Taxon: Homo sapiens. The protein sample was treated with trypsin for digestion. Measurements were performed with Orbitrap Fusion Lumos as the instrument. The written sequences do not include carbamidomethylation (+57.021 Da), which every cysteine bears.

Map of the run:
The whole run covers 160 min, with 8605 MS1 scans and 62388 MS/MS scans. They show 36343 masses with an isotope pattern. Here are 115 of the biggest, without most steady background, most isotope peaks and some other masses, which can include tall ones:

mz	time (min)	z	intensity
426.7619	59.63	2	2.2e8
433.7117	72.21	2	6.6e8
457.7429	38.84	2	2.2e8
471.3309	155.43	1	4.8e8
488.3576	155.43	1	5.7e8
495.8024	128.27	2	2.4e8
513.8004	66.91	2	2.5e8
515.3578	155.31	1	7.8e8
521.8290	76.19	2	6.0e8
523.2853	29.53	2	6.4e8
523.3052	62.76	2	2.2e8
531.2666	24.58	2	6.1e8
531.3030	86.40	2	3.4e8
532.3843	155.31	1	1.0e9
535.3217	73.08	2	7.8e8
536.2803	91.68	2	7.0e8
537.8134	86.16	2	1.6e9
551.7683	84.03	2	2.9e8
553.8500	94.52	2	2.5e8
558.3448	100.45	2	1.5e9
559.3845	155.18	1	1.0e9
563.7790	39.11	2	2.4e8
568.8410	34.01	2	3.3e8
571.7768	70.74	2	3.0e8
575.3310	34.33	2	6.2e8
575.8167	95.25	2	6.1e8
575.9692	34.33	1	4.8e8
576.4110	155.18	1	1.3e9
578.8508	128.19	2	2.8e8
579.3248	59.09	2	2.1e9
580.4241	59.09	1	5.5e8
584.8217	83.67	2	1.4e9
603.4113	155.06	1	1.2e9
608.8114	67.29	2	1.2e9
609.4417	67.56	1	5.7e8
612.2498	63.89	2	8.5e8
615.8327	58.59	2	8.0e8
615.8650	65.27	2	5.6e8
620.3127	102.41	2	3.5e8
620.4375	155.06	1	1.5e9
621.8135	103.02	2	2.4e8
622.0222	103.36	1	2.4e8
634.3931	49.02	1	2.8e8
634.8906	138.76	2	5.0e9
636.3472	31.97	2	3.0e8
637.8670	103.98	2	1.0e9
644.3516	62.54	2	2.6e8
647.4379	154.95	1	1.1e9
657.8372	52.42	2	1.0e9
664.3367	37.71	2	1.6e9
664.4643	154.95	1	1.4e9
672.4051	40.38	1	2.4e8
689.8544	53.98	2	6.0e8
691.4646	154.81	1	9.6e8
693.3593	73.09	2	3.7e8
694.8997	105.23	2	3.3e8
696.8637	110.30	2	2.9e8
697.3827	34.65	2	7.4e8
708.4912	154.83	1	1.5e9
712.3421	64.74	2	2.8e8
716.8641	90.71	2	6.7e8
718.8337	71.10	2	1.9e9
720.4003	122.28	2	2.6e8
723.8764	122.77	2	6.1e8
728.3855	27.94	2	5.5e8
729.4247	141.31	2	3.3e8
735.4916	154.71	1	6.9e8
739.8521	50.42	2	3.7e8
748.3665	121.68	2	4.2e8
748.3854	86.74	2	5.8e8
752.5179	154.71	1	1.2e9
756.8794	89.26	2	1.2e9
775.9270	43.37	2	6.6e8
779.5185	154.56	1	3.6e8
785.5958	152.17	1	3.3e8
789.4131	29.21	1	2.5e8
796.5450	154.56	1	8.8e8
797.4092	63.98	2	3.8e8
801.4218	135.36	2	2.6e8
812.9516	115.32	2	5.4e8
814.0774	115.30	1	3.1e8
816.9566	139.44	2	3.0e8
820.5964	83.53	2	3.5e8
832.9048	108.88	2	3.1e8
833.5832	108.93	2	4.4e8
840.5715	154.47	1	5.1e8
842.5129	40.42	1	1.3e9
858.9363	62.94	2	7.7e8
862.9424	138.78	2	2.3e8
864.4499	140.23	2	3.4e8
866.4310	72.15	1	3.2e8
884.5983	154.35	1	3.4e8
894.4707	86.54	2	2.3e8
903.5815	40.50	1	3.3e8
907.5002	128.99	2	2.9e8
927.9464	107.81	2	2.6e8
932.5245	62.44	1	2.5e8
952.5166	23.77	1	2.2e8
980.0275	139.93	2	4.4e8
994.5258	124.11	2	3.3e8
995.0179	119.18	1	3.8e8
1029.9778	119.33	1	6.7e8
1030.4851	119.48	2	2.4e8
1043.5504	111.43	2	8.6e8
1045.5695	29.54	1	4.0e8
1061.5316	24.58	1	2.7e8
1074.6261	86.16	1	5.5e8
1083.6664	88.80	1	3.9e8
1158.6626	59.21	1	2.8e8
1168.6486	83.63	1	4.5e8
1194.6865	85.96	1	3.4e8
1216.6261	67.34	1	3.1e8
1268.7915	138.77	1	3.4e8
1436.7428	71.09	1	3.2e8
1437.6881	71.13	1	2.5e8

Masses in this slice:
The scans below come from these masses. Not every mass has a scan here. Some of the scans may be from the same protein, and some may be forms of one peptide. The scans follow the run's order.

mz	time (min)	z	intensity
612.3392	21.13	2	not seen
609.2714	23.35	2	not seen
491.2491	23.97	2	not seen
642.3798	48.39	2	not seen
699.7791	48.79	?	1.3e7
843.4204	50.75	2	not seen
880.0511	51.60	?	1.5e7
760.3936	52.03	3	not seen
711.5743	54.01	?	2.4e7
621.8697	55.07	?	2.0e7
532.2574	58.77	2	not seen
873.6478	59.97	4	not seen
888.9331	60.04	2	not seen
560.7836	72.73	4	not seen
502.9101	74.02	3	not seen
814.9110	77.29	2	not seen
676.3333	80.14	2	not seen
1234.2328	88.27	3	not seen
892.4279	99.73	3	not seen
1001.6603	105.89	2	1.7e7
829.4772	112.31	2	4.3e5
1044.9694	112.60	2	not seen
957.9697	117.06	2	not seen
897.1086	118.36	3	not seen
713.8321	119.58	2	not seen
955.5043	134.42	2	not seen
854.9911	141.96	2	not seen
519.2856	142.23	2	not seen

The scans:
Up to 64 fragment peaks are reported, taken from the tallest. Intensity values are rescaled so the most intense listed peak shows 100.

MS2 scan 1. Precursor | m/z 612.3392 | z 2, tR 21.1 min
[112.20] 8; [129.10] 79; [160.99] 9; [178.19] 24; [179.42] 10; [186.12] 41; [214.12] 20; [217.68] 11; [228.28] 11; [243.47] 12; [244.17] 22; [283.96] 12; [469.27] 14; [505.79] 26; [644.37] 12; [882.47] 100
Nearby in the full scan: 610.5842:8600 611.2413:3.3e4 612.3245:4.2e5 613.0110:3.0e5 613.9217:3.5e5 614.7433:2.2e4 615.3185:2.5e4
Ions assigned:
b2	186.12
y6	644.37
Best match: KGAEPPAPLTSR
How sure: 60%
Protein: Semaphorin-6C (SEMA6C, Q9H3T2), if the peptide is right

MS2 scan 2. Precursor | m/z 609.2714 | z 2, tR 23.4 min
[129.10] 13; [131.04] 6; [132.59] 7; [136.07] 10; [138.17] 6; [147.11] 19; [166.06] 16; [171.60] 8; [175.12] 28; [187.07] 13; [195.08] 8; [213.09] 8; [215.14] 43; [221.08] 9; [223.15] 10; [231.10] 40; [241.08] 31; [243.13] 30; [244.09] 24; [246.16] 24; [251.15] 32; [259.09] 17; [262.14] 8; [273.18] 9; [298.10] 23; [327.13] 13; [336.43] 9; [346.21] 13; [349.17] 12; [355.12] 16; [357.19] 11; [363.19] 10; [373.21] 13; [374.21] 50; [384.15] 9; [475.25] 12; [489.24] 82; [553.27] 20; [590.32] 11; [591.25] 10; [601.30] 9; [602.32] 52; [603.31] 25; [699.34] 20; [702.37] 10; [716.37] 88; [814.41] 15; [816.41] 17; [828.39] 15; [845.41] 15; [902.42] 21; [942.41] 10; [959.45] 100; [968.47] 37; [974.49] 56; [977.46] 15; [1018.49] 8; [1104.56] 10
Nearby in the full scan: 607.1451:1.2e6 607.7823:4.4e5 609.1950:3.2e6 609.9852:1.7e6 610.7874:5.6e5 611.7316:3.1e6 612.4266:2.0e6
Ions assigned:
y1	175.12
int. EG	187.07
a2	231.10
b2-H2O	241.08
int. EN	244.09
y2	246.16
b2	259.09
b3-H2O	298.10
b4-H2O	355.12
y3-NH3	357.19
y3	374.21
y4	489.24
y5	602.32
y6-NH3	699.34
y6	716.37
y7	845.41
y8	902.42
y9	959.45
Best match: EEGGENLDQAR
How sure: 99%
Protein: Annexin A6 (ANXA6, P08133)

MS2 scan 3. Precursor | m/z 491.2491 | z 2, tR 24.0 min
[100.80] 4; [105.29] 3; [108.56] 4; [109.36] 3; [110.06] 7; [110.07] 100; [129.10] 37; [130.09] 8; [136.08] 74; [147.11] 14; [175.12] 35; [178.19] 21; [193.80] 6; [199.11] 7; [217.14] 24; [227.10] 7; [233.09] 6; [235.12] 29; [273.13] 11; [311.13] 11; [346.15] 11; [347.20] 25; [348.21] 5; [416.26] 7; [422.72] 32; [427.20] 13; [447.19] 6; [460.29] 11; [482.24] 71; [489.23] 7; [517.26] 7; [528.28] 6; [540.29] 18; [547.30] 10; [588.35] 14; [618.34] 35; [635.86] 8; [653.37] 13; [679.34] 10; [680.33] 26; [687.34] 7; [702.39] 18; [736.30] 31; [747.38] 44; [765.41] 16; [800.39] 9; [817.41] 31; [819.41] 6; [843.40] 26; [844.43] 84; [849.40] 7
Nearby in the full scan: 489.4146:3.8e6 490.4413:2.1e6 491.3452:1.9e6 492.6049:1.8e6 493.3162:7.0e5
Ions assigned:
Imm-H	110.07
y1	175.12
int. PE-CO	199.11
int. PE	227.10
b2	235.12
b3-H2O	346.15
y4	416.26
y8^2	422.72
precursor-H2O^2	482.24
y5	547.30
y6	618.34
y7	747.38
y8	844.43
Best match: HPEAMAAVR
How sure: 99%
Protein: Cytochrome P450 7B1 (CYP7B1, O75881)

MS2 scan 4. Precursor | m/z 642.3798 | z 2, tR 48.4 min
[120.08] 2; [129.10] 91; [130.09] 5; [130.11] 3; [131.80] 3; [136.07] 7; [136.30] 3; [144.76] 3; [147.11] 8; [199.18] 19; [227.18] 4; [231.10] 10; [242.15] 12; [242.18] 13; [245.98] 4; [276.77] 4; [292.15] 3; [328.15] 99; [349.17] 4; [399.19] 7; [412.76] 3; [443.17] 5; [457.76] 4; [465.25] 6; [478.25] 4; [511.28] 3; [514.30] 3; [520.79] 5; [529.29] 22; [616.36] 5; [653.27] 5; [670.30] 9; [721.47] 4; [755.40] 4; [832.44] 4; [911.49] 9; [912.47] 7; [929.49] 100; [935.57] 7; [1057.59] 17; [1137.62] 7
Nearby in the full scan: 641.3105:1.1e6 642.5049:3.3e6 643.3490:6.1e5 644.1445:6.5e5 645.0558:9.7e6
Ions assigned:
y1-H2O	129.10
y1-NH3	130.09
y1-H2O 13C	130.11
y1	147.11
a2	199.18
b2	227.18
y2-H2O	242.18
int. PTDE	443.17
y8^2	465.25
y9-NH3^2	520.79
y9^2	529.29
y5	616.36
int. PTDENL	670.30
y7	832.44
b8	911.49
y8-NH3	912.47
y8	929.49
y9	1057.59
Best match: ILKPTDENLLK
How sure: 99%
Protein: Large ribosomal subunit protein uL15m (MRPL15, Q9P015)
Probable second peptide in the scan: ARIPVIAVDSDK, charge 2, m/z 642.37; its peaks: y3 349.17, b7 721.47, b9 935.57, b11 1137.62

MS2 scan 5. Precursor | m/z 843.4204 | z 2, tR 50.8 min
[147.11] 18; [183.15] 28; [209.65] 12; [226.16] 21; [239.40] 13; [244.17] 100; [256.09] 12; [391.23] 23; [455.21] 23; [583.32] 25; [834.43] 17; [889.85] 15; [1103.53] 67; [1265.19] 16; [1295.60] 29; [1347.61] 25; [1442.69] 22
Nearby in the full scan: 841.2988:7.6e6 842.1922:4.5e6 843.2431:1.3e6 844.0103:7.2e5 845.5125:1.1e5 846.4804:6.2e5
Ions assigned:
y1	147.11
b2	226.16
y2	244.17
y3	391.23
int. PIED	455.21
b5	583.32
precursor-H2O^2	834.43
y10	1103.53
b12	1295.60
y12	1347.61
b13	1442.69
Best match: KPIEDPANDTVDFPK
How sure: 90%
Protein: Catenin delta-1 (CTNND1, O60716)

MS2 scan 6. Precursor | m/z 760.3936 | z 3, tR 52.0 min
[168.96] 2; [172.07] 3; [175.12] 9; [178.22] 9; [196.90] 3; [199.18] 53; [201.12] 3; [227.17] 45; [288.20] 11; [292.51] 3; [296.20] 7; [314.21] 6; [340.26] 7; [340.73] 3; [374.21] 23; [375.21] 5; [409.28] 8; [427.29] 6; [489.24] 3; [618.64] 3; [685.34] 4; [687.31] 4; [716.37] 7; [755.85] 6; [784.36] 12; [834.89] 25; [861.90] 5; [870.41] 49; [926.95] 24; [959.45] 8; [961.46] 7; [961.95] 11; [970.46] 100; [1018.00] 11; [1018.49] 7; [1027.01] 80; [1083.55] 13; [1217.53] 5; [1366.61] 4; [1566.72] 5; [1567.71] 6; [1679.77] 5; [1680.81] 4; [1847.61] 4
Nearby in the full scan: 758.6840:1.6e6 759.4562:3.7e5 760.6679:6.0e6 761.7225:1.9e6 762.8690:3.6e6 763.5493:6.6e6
Relative to scan 2, the neutral mass is about 1061.63 Da heavier. Recurring here: scan 2's y1, y3, y4, y6 and y9.
Ions assigned:
y1	175.12
a2	199.18
int. IS	201.12
b2	227.17
int. LIS-H2O	296.20
int. LIS	314.21
b3	340.26
y3	374.21
b4-H2O	409.28
b4	427.29
y4	489.24
y12^2	687.31
y6	716.37
y13^2	755.85
y14^2	784.36
y15^2	834.89
y16-NH3^2	861.90
y16^2	870.41
y17^2	926.95
y9	959.45
y18-H2O^2	961.46
y18-NH3^2	961.95
y18^2	970.46
y19-H2O^2	1018.00
y19-NH3^2	1018.49
y19^2	1027.01
y20^2	1083.55
y11	1217.53
y14	1567.71
Best match: ILISLATGHREEGGENLDQAR
How sure: 99%
Protein: Annexin A6 (ANXA6, P08133)

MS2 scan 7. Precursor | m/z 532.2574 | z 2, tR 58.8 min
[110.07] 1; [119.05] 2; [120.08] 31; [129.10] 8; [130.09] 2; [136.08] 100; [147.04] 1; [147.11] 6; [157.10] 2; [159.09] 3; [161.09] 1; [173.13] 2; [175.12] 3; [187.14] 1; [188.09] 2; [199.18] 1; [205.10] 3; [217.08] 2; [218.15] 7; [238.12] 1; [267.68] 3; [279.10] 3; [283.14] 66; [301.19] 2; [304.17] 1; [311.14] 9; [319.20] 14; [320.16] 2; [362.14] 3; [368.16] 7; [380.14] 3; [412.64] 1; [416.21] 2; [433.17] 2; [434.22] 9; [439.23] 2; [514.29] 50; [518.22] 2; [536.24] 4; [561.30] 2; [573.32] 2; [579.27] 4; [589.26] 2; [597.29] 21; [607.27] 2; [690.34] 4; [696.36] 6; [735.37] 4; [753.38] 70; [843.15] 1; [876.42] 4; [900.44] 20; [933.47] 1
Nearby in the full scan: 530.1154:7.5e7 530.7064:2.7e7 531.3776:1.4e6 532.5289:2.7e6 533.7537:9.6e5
Ions assigned:
Imm-F	120.08
y1-H2O	129.10
y1-NH3	130.09
Imm-Y	136.08
y1	147.11
int. GV	157.10
int. FG	205.10
int. DT	217.08
y2	218.15
int. YD	279.10
a2	283.14
y3-H2O	301.19
int. FGV	304.17
b2	311.14
y3	319.20
int. GVY	320.16
int. YDT-H2O	362.14
b3	368.16
int. YDT	380.14
y4-H2O	416.21
y4	434.22
y5-H2O	579.27
y5	597.29
y6	696.36
y7-H2O	735.37
y7	753.38
y8	900.44
Best match: YFGVYDTAK
How sure: 99%
Protein: ADP/ATP translocase 1 (SLC25A4, P12235) (or a close relative)

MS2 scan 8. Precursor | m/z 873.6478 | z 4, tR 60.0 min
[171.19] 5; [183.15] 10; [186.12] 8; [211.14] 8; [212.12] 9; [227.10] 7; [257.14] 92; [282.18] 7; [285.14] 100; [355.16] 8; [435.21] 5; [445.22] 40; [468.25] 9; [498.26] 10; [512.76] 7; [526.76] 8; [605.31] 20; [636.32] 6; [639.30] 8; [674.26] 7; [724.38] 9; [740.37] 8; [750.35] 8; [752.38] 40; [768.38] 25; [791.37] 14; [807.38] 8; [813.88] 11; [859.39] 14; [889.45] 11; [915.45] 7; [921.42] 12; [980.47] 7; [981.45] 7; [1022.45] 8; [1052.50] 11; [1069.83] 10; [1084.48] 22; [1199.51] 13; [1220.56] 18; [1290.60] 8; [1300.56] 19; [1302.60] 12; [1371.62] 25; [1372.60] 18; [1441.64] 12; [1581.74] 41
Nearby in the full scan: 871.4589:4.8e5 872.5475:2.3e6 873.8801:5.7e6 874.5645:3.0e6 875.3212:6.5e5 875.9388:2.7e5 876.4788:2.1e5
Ions assigned:
int. GK	186.12
int. PL	211.14
a2	257.14
b2	285.14
int. PEAG	355.16
b8^2	445.22
int. PEAGI	468.25
b9^2	526.76
int. PEAGIH	605.31
y5	636.32
b6	639.30
a7	724.38
y6	750.35
b7	752.38
y14^2	791.37
y7	807.38
b8	889.45
y8	921.42
b9	1052.50
y30^3	1069.83
y9	1084.48
y10	1199.51
y23^2	1220.56
y11	1300.56
b26^2	1371.62
y14	1581.74
Best match: HFPEAGIHYPDSTTGDGKPLATDYNGNCSLEK
How sure: 90%
Protein: NADH dehydrogenase [ubiquinone] 1 alpha subcomplex subunit 10, mitochondrial (NDUFA10, O95299)

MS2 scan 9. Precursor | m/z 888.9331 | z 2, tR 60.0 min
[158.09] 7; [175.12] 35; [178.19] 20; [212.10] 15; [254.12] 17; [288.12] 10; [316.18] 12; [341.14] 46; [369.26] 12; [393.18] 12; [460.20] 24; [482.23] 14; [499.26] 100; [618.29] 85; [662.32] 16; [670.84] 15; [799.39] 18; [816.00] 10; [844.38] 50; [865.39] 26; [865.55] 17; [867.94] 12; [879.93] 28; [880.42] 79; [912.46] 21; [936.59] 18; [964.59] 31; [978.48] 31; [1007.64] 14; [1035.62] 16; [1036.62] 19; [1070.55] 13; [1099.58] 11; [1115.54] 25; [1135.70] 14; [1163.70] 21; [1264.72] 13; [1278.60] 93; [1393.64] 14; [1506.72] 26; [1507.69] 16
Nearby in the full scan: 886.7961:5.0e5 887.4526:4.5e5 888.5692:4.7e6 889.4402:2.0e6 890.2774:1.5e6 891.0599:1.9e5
Ions assigned:
y1-NH3	158.09
y1	175.12
b2-NH3	254.12
b4-NH3	482.23
b4	499.26
b5	662.32
b11^2	670.84
b6	799.39
y7	865.39
precursor-H2O^2	879.93
precursor-NH3^2	880.42
b7	912.46
y8	978.48
y9	1115.54
y10	1278.60
y11	1393.64
y12	1506.72
Best match: NRLDYHISVQNMMR
How sure: 99%
Protein: ATP synthase peripheral stalk subunit b, mitochondrial (ATP5PB, P24539)
Probable second peptide in the scan: VLRPQVTAVAQQNQGEVPEPQDMK, charge 3, m/z 888.12; its peaks: b3 369.26, y3 393.18, y5 618.29, y7 844.38, b9 964.59

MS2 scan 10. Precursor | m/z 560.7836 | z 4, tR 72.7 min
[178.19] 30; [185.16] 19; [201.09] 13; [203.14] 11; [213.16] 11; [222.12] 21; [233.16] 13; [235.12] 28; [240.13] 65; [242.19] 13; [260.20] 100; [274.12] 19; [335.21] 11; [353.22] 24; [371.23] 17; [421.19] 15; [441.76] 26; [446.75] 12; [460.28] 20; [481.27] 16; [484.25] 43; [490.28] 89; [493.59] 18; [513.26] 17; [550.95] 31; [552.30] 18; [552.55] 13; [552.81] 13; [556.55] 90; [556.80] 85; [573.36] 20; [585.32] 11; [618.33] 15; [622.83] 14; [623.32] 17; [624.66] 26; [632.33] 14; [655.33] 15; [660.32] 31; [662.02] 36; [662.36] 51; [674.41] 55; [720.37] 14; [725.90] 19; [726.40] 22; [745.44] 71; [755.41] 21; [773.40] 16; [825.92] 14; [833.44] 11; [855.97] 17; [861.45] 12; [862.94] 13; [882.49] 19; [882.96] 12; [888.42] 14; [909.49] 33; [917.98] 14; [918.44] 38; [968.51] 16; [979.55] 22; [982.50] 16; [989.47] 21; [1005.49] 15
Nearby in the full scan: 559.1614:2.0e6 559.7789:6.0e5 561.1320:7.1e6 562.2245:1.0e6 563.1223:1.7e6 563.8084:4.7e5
Ions assigned: no ion series assigned
Best match: no confident match
Part of the spectrum fits: EKLCFLDKVEPHATIAEIK, charge 4, m/z 561.05; its peaks: y2 260.20, b3 371.23, y4 460.28, y5 573.36, y6 674.41, y7 745.44

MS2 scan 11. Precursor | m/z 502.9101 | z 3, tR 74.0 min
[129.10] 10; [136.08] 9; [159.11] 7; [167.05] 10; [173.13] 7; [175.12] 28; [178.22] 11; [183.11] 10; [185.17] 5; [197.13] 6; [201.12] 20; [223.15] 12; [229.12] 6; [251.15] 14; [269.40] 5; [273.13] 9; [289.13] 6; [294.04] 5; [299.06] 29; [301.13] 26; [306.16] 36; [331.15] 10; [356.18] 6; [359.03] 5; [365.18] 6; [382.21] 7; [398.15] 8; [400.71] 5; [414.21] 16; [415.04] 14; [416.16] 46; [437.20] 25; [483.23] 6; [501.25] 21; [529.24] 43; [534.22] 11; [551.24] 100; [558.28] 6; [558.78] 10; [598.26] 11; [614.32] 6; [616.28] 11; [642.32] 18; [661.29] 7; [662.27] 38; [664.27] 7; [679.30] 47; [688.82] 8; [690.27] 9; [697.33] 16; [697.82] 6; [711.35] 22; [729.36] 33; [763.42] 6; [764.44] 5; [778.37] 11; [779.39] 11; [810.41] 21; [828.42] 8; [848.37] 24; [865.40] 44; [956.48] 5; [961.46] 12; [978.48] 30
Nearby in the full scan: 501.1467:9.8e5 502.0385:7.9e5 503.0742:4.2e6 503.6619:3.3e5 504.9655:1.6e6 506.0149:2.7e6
Compared with scan 9, the neutral mass is about 270.14 Da lighter. Shared peaks include that scan's y1, y7 and y8. Moved by the same mass: scan 9's b4 to 229.12 (b2 here), b6 to 529.24 (b4 here), b7 to 642.32 (b5 here).
Ions assigned:
Imm-Y	136.08
y1	175.12
a2	201.12
int. HI-CO	223.15
b2	229.12
int. HI	251.15
int. YH-CO	273.13
y2-NH3	289.13
int. YH	301.13
y2	306.16
b6-H2O^2	356.18
b6^2	365.18
int. YHI	414.21
int. DYH	416.16
y3	437.20
a4	501.25
b4	529.24
y4-NH3	534.22
y4	551.24
y9^2	558.28
b5	642.32
y5-NH3	662.27
y5	679.30
b6-H2O	711.35
b6	729.36
y6	778.37
b7-H2O	810.41
b7	828.42
y7-NH3	848.37
y7	865.40
b8	956.48
y8-NH3	961.46
y8	978.48
Best match: LDYHISVQNMMR
How sure: 99%
Protein: ATP synthase peripheral stalk subunit b, mitochondrial (ATP5PB, P24539)

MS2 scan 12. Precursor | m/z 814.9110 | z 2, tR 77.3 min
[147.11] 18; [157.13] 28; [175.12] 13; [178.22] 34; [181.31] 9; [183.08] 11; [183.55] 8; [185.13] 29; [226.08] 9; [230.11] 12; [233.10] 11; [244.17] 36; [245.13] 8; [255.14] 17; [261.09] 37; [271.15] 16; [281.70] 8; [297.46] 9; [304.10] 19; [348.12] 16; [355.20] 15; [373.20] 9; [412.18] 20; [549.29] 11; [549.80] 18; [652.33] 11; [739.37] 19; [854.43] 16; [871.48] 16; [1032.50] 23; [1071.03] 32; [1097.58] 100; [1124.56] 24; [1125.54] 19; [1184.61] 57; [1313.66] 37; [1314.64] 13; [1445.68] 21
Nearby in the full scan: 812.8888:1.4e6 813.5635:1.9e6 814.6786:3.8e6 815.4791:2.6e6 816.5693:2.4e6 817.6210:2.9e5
Ions assigned:
y1	147.11
a2	157.13
b2	185.13
int. ME-CO	233.10
y2	244.17
int. LM	245.13
int. ME	261.09
int. MES	348.12
y3-H2O	355.20
int. PEGQ	412.18
y10^2	549.29
y8	871.48
y10	1097.58
y11	1184.61
y12	1313.66
Best match: ALMESPEGQLSLEPK
How sure: 99%
Protein: Mitochondrial nucleoid-associated protein 1 (MTNAP1, Q9BSJ5)

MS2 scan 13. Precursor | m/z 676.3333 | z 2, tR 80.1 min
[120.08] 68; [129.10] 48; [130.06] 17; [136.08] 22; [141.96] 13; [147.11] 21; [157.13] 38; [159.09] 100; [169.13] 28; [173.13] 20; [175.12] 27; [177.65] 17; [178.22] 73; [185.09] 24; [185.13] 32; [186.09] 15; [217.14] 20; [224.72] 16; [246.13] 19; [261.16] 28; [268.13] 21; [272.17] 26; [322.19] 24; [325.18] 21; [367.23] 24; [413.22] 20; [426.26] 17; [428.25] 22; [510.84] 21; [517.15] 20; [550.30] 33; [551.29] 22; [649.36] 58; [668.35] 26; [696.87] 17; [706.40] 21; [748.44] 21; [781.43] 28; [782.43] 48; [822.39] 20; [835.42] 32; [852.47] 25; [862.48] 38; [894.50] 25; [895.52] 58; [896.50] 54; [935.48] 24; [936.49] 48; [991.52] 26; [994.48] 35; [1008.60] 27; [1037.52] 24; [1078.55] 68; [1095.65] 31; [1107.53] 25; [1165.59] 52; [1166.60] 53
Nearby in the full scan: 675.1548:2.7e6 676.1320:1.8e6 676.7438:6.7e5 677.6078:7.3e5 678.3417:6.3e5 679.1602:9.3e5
Ions assigned:
Imm-F	120.08
Imm-W	159.09
y1	175.12
a2	246.13
y2	322.19
y5^2	325.18
y4	550.30
y5	649.36
y6	748.44
y7	862.48
y8	991.52
y9	1078.55
y10	1165.59
y10 13C	1166.60
Best match: WSSENVVVEFR
How sure: 99%
Protein: GATOR2 complex protein WDR59 (WDR59, Q6PJI9)

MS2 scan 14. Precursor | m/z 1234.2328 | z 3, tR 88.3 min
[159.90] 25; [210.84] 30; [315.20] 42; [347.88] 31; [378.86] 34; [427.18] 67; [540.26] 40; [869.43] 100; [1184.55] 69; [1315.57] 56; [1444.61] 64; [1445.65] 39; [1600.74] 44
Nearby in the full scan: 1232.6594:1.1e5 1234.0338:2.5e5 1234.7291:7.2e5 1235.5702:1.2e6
Ions assigned:
y3	315.20
int. PAEE	427.18
int. PAEEL	540.26
y8	869.43
y11	1184.55
y12	1315.57
y13	1444.61
b15-H2O	1600.74
Best match: TEEQKTEVEETAGSVPAEELVEMDAEPQEAEPAK
How sure: 60%
Protein: A-kinase anchor protein 12 (AKAP12, Q02952), if the peptide is right

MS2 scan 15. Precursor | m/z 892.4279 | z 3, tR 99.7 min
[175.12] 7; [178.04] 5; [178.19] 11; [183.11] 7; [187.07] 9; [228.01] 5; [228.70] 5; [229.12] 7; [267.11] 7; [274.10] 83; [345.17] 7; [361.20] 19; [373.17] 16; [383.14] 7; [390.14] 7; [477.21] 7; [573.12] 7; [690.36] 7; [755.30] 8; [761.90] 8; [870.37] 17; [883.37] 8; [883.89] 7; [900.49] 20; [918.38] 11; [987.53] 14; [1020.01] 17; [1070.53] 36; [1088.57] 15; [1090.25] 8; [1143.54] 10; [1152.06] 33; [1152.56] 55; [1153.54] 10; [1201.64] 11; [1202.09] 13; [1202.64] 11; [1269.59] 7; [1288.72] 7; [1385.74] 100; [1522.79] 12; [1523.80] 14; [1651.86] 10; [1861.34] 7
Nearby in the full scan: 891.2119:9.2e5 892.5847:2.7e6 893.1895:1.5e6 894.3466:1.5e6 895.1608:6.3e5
Ions assigned: no ion series assigned
Best match: none found

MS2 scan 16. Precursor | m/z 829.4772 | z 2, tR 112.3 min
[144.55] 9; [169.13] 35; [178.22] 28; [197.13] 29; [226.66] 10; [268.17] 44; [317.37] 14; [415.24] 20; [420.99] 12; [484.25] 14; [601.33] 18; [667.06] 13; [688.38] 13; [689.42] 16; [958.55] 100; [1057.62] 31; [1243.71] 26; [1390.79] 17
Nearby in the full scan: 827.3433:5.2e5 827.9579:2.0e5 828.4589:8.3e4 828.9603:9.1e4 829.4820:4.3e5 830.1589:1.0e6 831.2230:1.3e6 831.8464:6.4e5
Ions assigned:
a2	169.13
b2	197.13
b3	268.17
b4	415.24
b5-H2O	484.25
y7	689.42
y10	958.55
y11	1057.62
y13	1243.71
y14	1390.79
Best match: PVAFSVVPTAATAVSLK
How sure: 90%

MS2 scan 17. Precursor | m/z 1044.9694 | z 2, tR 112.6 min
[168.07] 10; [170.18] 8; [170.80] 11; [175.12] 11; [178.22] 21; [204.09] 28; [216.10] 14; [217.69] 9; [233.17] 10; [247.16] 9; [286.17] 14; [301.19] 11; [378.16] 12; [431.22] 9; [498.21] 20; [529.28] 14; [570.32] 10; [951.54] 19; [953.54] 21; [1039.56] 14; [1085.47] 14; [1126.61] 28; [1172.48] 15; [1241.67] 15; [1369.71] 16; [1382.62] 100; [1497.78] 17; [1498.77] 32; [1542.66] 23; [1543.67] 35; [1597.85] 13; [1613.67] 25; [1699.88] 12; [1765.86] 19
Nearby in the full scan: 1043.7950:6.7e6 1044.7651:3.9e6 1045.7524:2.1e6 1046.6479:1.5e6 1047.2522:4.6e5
Ions assigned:
y1	175.12
b3	216.10
y3	498.21
b6-H2O	529.28
y8	1085.47
y9	1172.48
y11	1382.62
y12	1542.66
y12 13C	1543.67
y13	1613.67
Best match: TGGLFACPLSLEETDCYR
How sure: 90%
Protein: Integrin alpha-7 (ITGA7, Q13683)

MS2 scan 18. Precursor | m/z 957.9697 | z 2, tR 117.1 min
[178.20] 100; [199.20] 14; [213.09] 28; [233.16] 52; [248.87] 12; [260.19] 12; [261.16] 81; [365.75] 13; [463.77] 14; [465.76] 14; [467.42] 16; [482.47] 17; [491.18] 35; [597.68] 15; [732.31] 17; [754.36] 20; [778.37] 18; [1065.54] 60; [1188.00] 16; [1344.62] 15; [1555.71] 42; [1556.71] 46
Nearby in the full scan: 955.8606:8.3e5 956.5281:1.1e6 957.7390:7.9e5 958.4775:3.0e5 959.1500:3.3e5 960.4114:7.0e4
Ions assigned:
int. PD	213.09
a2	233.16
y2	260.19
b2	261.16
int. PDYD	491.18
y6	754.36
y13^2	778.37
y9	1065.54
y13	1555.71
y13 13C	1556.71
Best match: IFVPDYDPTIEDSYLK
How sure: 90%
Protein: Ras-related protein M-Ras (MRAS, O14807)

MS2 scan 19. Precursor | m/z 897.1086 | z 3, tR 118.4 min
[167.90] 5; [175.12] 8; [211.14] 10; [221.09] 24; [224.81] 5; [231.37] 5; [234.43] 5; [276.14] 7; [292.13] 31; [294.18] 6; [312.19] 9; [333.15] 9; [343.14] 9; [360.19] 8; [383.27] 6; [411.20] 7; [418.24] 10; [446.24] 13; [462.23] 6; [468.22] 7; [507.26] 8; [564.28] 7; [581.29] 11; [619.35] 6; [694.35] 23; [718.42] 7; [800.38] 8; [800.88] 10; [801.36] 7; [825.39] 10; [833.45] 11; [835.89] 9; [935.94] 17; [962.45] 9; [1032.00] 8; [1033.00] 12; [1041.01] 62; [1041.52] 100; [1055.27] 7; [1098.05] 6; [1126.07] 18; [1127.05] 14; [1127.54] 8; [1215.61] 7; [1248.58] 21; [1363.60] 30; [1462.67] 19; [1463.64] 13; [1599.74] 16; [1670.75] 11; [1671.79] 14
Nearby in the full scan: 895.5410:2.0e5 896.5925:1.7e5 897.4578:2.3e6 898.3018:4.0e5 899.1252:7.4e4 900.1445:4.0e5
Ions assigned:
y1	175.12
int. LP	211.14
b2	221.09
int. GAF	276.14
b3	292.13
int. PIT	312.19
int. GAFG	333.15
int. PITVAH	619.35
y6	694.35
y14^2	800.38
y14^2 13C	800.88
y7	825.39
y15^2	835.89
y17^2	935.94
y8	962.45
y19-H2O^2	1032.00
y19^2	1041.01
y19^2 13C	1041.52
y21^2	1126.07
y11	1248.58
y12	1363.60
y13	1462.67
y14	1599.74
y15	1670.75
Best match: YGAFGLPITVAHVDGQTHMLFGSDR
How sure: 99%
Protein: Glutathione S-transferase kappa 1 (GSTK1, Q9Y2Q3)

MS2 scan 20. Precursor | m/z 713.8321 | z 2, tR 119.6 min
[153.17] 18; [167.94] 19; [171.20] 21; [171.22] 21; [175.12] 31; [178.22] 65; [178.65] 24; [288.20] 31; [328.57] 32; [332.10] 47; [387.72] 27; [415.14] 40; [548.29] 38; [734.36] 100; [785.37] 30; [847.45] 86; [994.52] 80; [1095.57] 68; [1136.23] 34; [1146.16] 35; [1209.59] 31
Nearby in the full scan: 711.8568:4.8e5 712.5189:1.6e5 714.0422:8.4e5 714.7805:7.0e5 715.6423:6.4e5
Ions assigned:
y1	175.12
y2	288.20
b3	332.10
b4-H2O	415.14
y4	548.29
y5	734.36
y6	847.45
y7	994.52
y8	1095.57
y9	1209.59
Best match: CGNTFLWMELR
How sure: 99%
Protein: Type 2 phosphatidylinositol 4,5-bisphosphate 4-phosphatase (PIP4P2, Q8N4L2)

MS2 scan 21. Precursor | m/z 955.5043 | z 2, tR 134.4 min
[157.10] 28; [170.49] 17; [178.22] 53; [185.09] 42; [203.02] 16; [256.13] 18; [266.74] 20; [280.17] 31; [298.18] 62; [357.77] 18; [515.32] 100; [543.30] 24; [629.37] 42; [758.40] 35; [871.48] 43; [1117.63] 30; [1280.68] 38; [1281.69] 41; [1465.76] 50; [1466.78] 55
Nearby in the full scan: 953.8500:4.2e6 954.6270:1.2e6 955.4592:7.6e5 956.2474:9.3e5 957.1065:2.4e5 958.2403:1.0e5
Ions assigned:
a2	157.10
b2	185.09
b3-H2O	280.17
b3	298.18
y5	515.32
y6	629.37
y7	758.40
y8	871.48
y10	1117.63
y11	1280.68
y11 13C	1281.69
y13	1465.76
Best match: SPLFGQYFVLENPGTIK
How sure: 99%
Protein: Mitochondrial amidoxime-reducing component 1 (MTARC1, Q5VT66)

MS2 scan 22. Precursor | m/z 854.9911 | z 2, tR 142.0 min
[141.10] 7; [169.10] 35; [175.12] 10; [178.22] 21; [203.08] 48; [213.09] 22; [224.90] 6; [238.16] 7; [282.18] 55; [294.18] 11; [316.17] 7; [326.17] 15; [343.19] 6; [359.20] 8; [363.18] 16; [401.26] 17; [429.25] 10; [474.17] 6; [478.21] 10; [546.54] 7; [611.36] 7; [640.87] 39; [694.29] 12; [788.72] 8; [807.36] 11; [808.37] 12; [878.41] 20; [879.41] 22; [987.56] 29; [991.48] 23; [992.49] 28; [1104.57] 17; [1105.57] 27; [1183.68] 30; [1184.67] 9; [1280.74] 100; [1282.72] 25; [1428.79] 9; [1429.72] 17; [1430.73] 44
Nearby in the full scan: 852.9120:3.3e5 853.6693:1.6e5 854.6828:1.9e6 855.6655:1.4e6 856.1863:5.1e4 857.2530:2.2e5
Ions assigned: no ion series assigned
Best match: unassigned

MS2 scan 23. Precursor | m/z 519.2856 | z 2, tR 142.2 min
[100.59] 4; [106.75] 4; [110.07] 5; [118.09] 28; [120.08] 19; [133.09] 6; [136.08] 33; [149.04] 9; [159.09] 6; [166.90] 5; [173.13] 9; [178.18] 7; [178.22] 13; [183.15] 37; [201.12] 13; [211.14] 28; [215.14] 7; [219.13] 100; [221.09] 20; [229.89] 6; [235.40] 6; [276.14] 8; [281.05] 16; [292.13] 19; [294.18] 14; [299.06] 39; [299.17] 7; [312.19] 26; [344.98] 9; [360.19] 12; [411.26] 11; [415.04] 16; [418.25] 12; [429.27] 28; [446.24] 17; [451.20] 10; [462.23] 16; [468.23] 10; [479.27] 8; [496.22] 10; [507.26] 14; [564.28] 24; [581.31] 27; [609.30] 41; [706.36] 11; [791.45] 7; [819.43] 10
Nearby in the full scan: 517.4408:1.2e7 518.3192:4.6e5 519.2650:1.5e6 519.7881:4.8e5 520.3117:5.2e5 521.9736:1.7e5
Ions assigned:
y1	118.09
Imm-F	120.08
Imm-Y	136.08
int. LP-CO	183.15
y2-H2O	201.12
int. LP	211.14
int. IT	215.14
y2	219.13
b2	221.09
int. GAF	276.14
b3	292.13
int. PIT-H2O	294.18
int. PIT	312.19
y4-H2O	411.26
y4	429.27
b5	496.22
a6	581.31
b6	609.30
b7	706.36
a8	791.45
b8	819.43
Best match: YGAFGLPITV
How sure: 99%
Protein: Glutathione S-transferase kappa 1 (GSTK1, Q9Y2Q3)

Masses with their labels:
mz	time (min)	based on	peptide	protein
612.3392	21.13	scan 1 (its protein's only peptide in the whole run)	KGAEPPAPLTSR (uncertain)	SEMA6C, if the peptide is right (rests on one peptide)
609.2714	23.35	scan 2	EEGGENLDQAR	ANXA6
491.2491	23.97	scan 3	HPEAMAAVR	CYP7B1
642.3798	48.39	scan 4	ILKPTDENLLK	MRPL15
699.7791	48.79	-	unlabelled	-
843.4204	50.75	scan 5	KPIEDPANDTVDFPK	CTNND1
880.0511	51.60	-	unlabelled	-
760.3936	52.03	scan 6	ILISLATGHREEGGENLDQAR	ANXA6
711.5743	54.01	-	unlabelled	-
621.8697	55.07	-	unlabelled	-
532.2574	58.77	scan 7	YFGVYDTAK	SLC25A4 (or a close relative)
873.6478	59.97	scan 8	HFPEAGIHYPDSTTGDGKPLATDYNGNCSLEK	NDUFA10
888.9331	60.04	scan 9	NRLDYHISVQNMMR	ATP5PB
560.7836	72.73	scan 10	unlabelled	-
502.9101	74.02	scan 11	LDYHISVQNMMR	ATP5PB
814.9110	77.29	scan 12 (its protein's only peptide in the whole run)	ALMESPEGQLSLEPK	MTNAP1 (rests on one peptide)
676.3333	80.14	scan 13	WSSENVVVEFR	WDR59
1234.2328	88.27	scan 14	TEEQKTEVEETAGSVPAEELVEMDAEPQEAEPAK (uncertain)	AKAP12, if the peptide is right
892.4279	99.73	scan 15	unlabelled	-
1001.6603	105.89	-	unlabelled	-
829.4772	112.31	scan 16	PVAFSVVPTAATAVSLK	-
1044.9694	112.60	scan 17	TGGLFACPLSLEETDCYR	ITGA7
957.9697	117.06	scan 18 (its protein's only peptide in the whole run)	IFVPDYDPTIEDSYLK	MRAS (rests on one peptide)
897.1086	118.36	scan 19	YGAFGLPITVAHVDGQTHMLFGSDR	GSTK1
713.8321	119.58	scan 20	CGNTFLWMELR	PIP4P2
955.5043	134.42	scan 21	SPLFGQYFVLENPGTIK	MTARC1
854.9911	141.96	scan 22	unlabelled	-
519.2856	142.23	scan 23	YGAFGLPITV	GSTK1

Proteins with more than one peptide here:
- Scans 2 and 6: 2 peptides of Annexin A6 (ANXA6, P08133). These scans cover residues 500-520 of its 673 residues.
- Scans 9 and 11: 2 peptides of ATP synthase peripheral stalk subunit b, mitochondrial (ATP5PB, P24539). These scans cover residues 195-208 of its 256 residues.
- Scans 19 and 23: 2 peptides of Glutathione S-transferase kappa 1 (GSTK1, Q9Y2Q3). These scans cover residues 178-202 of its 226 residues.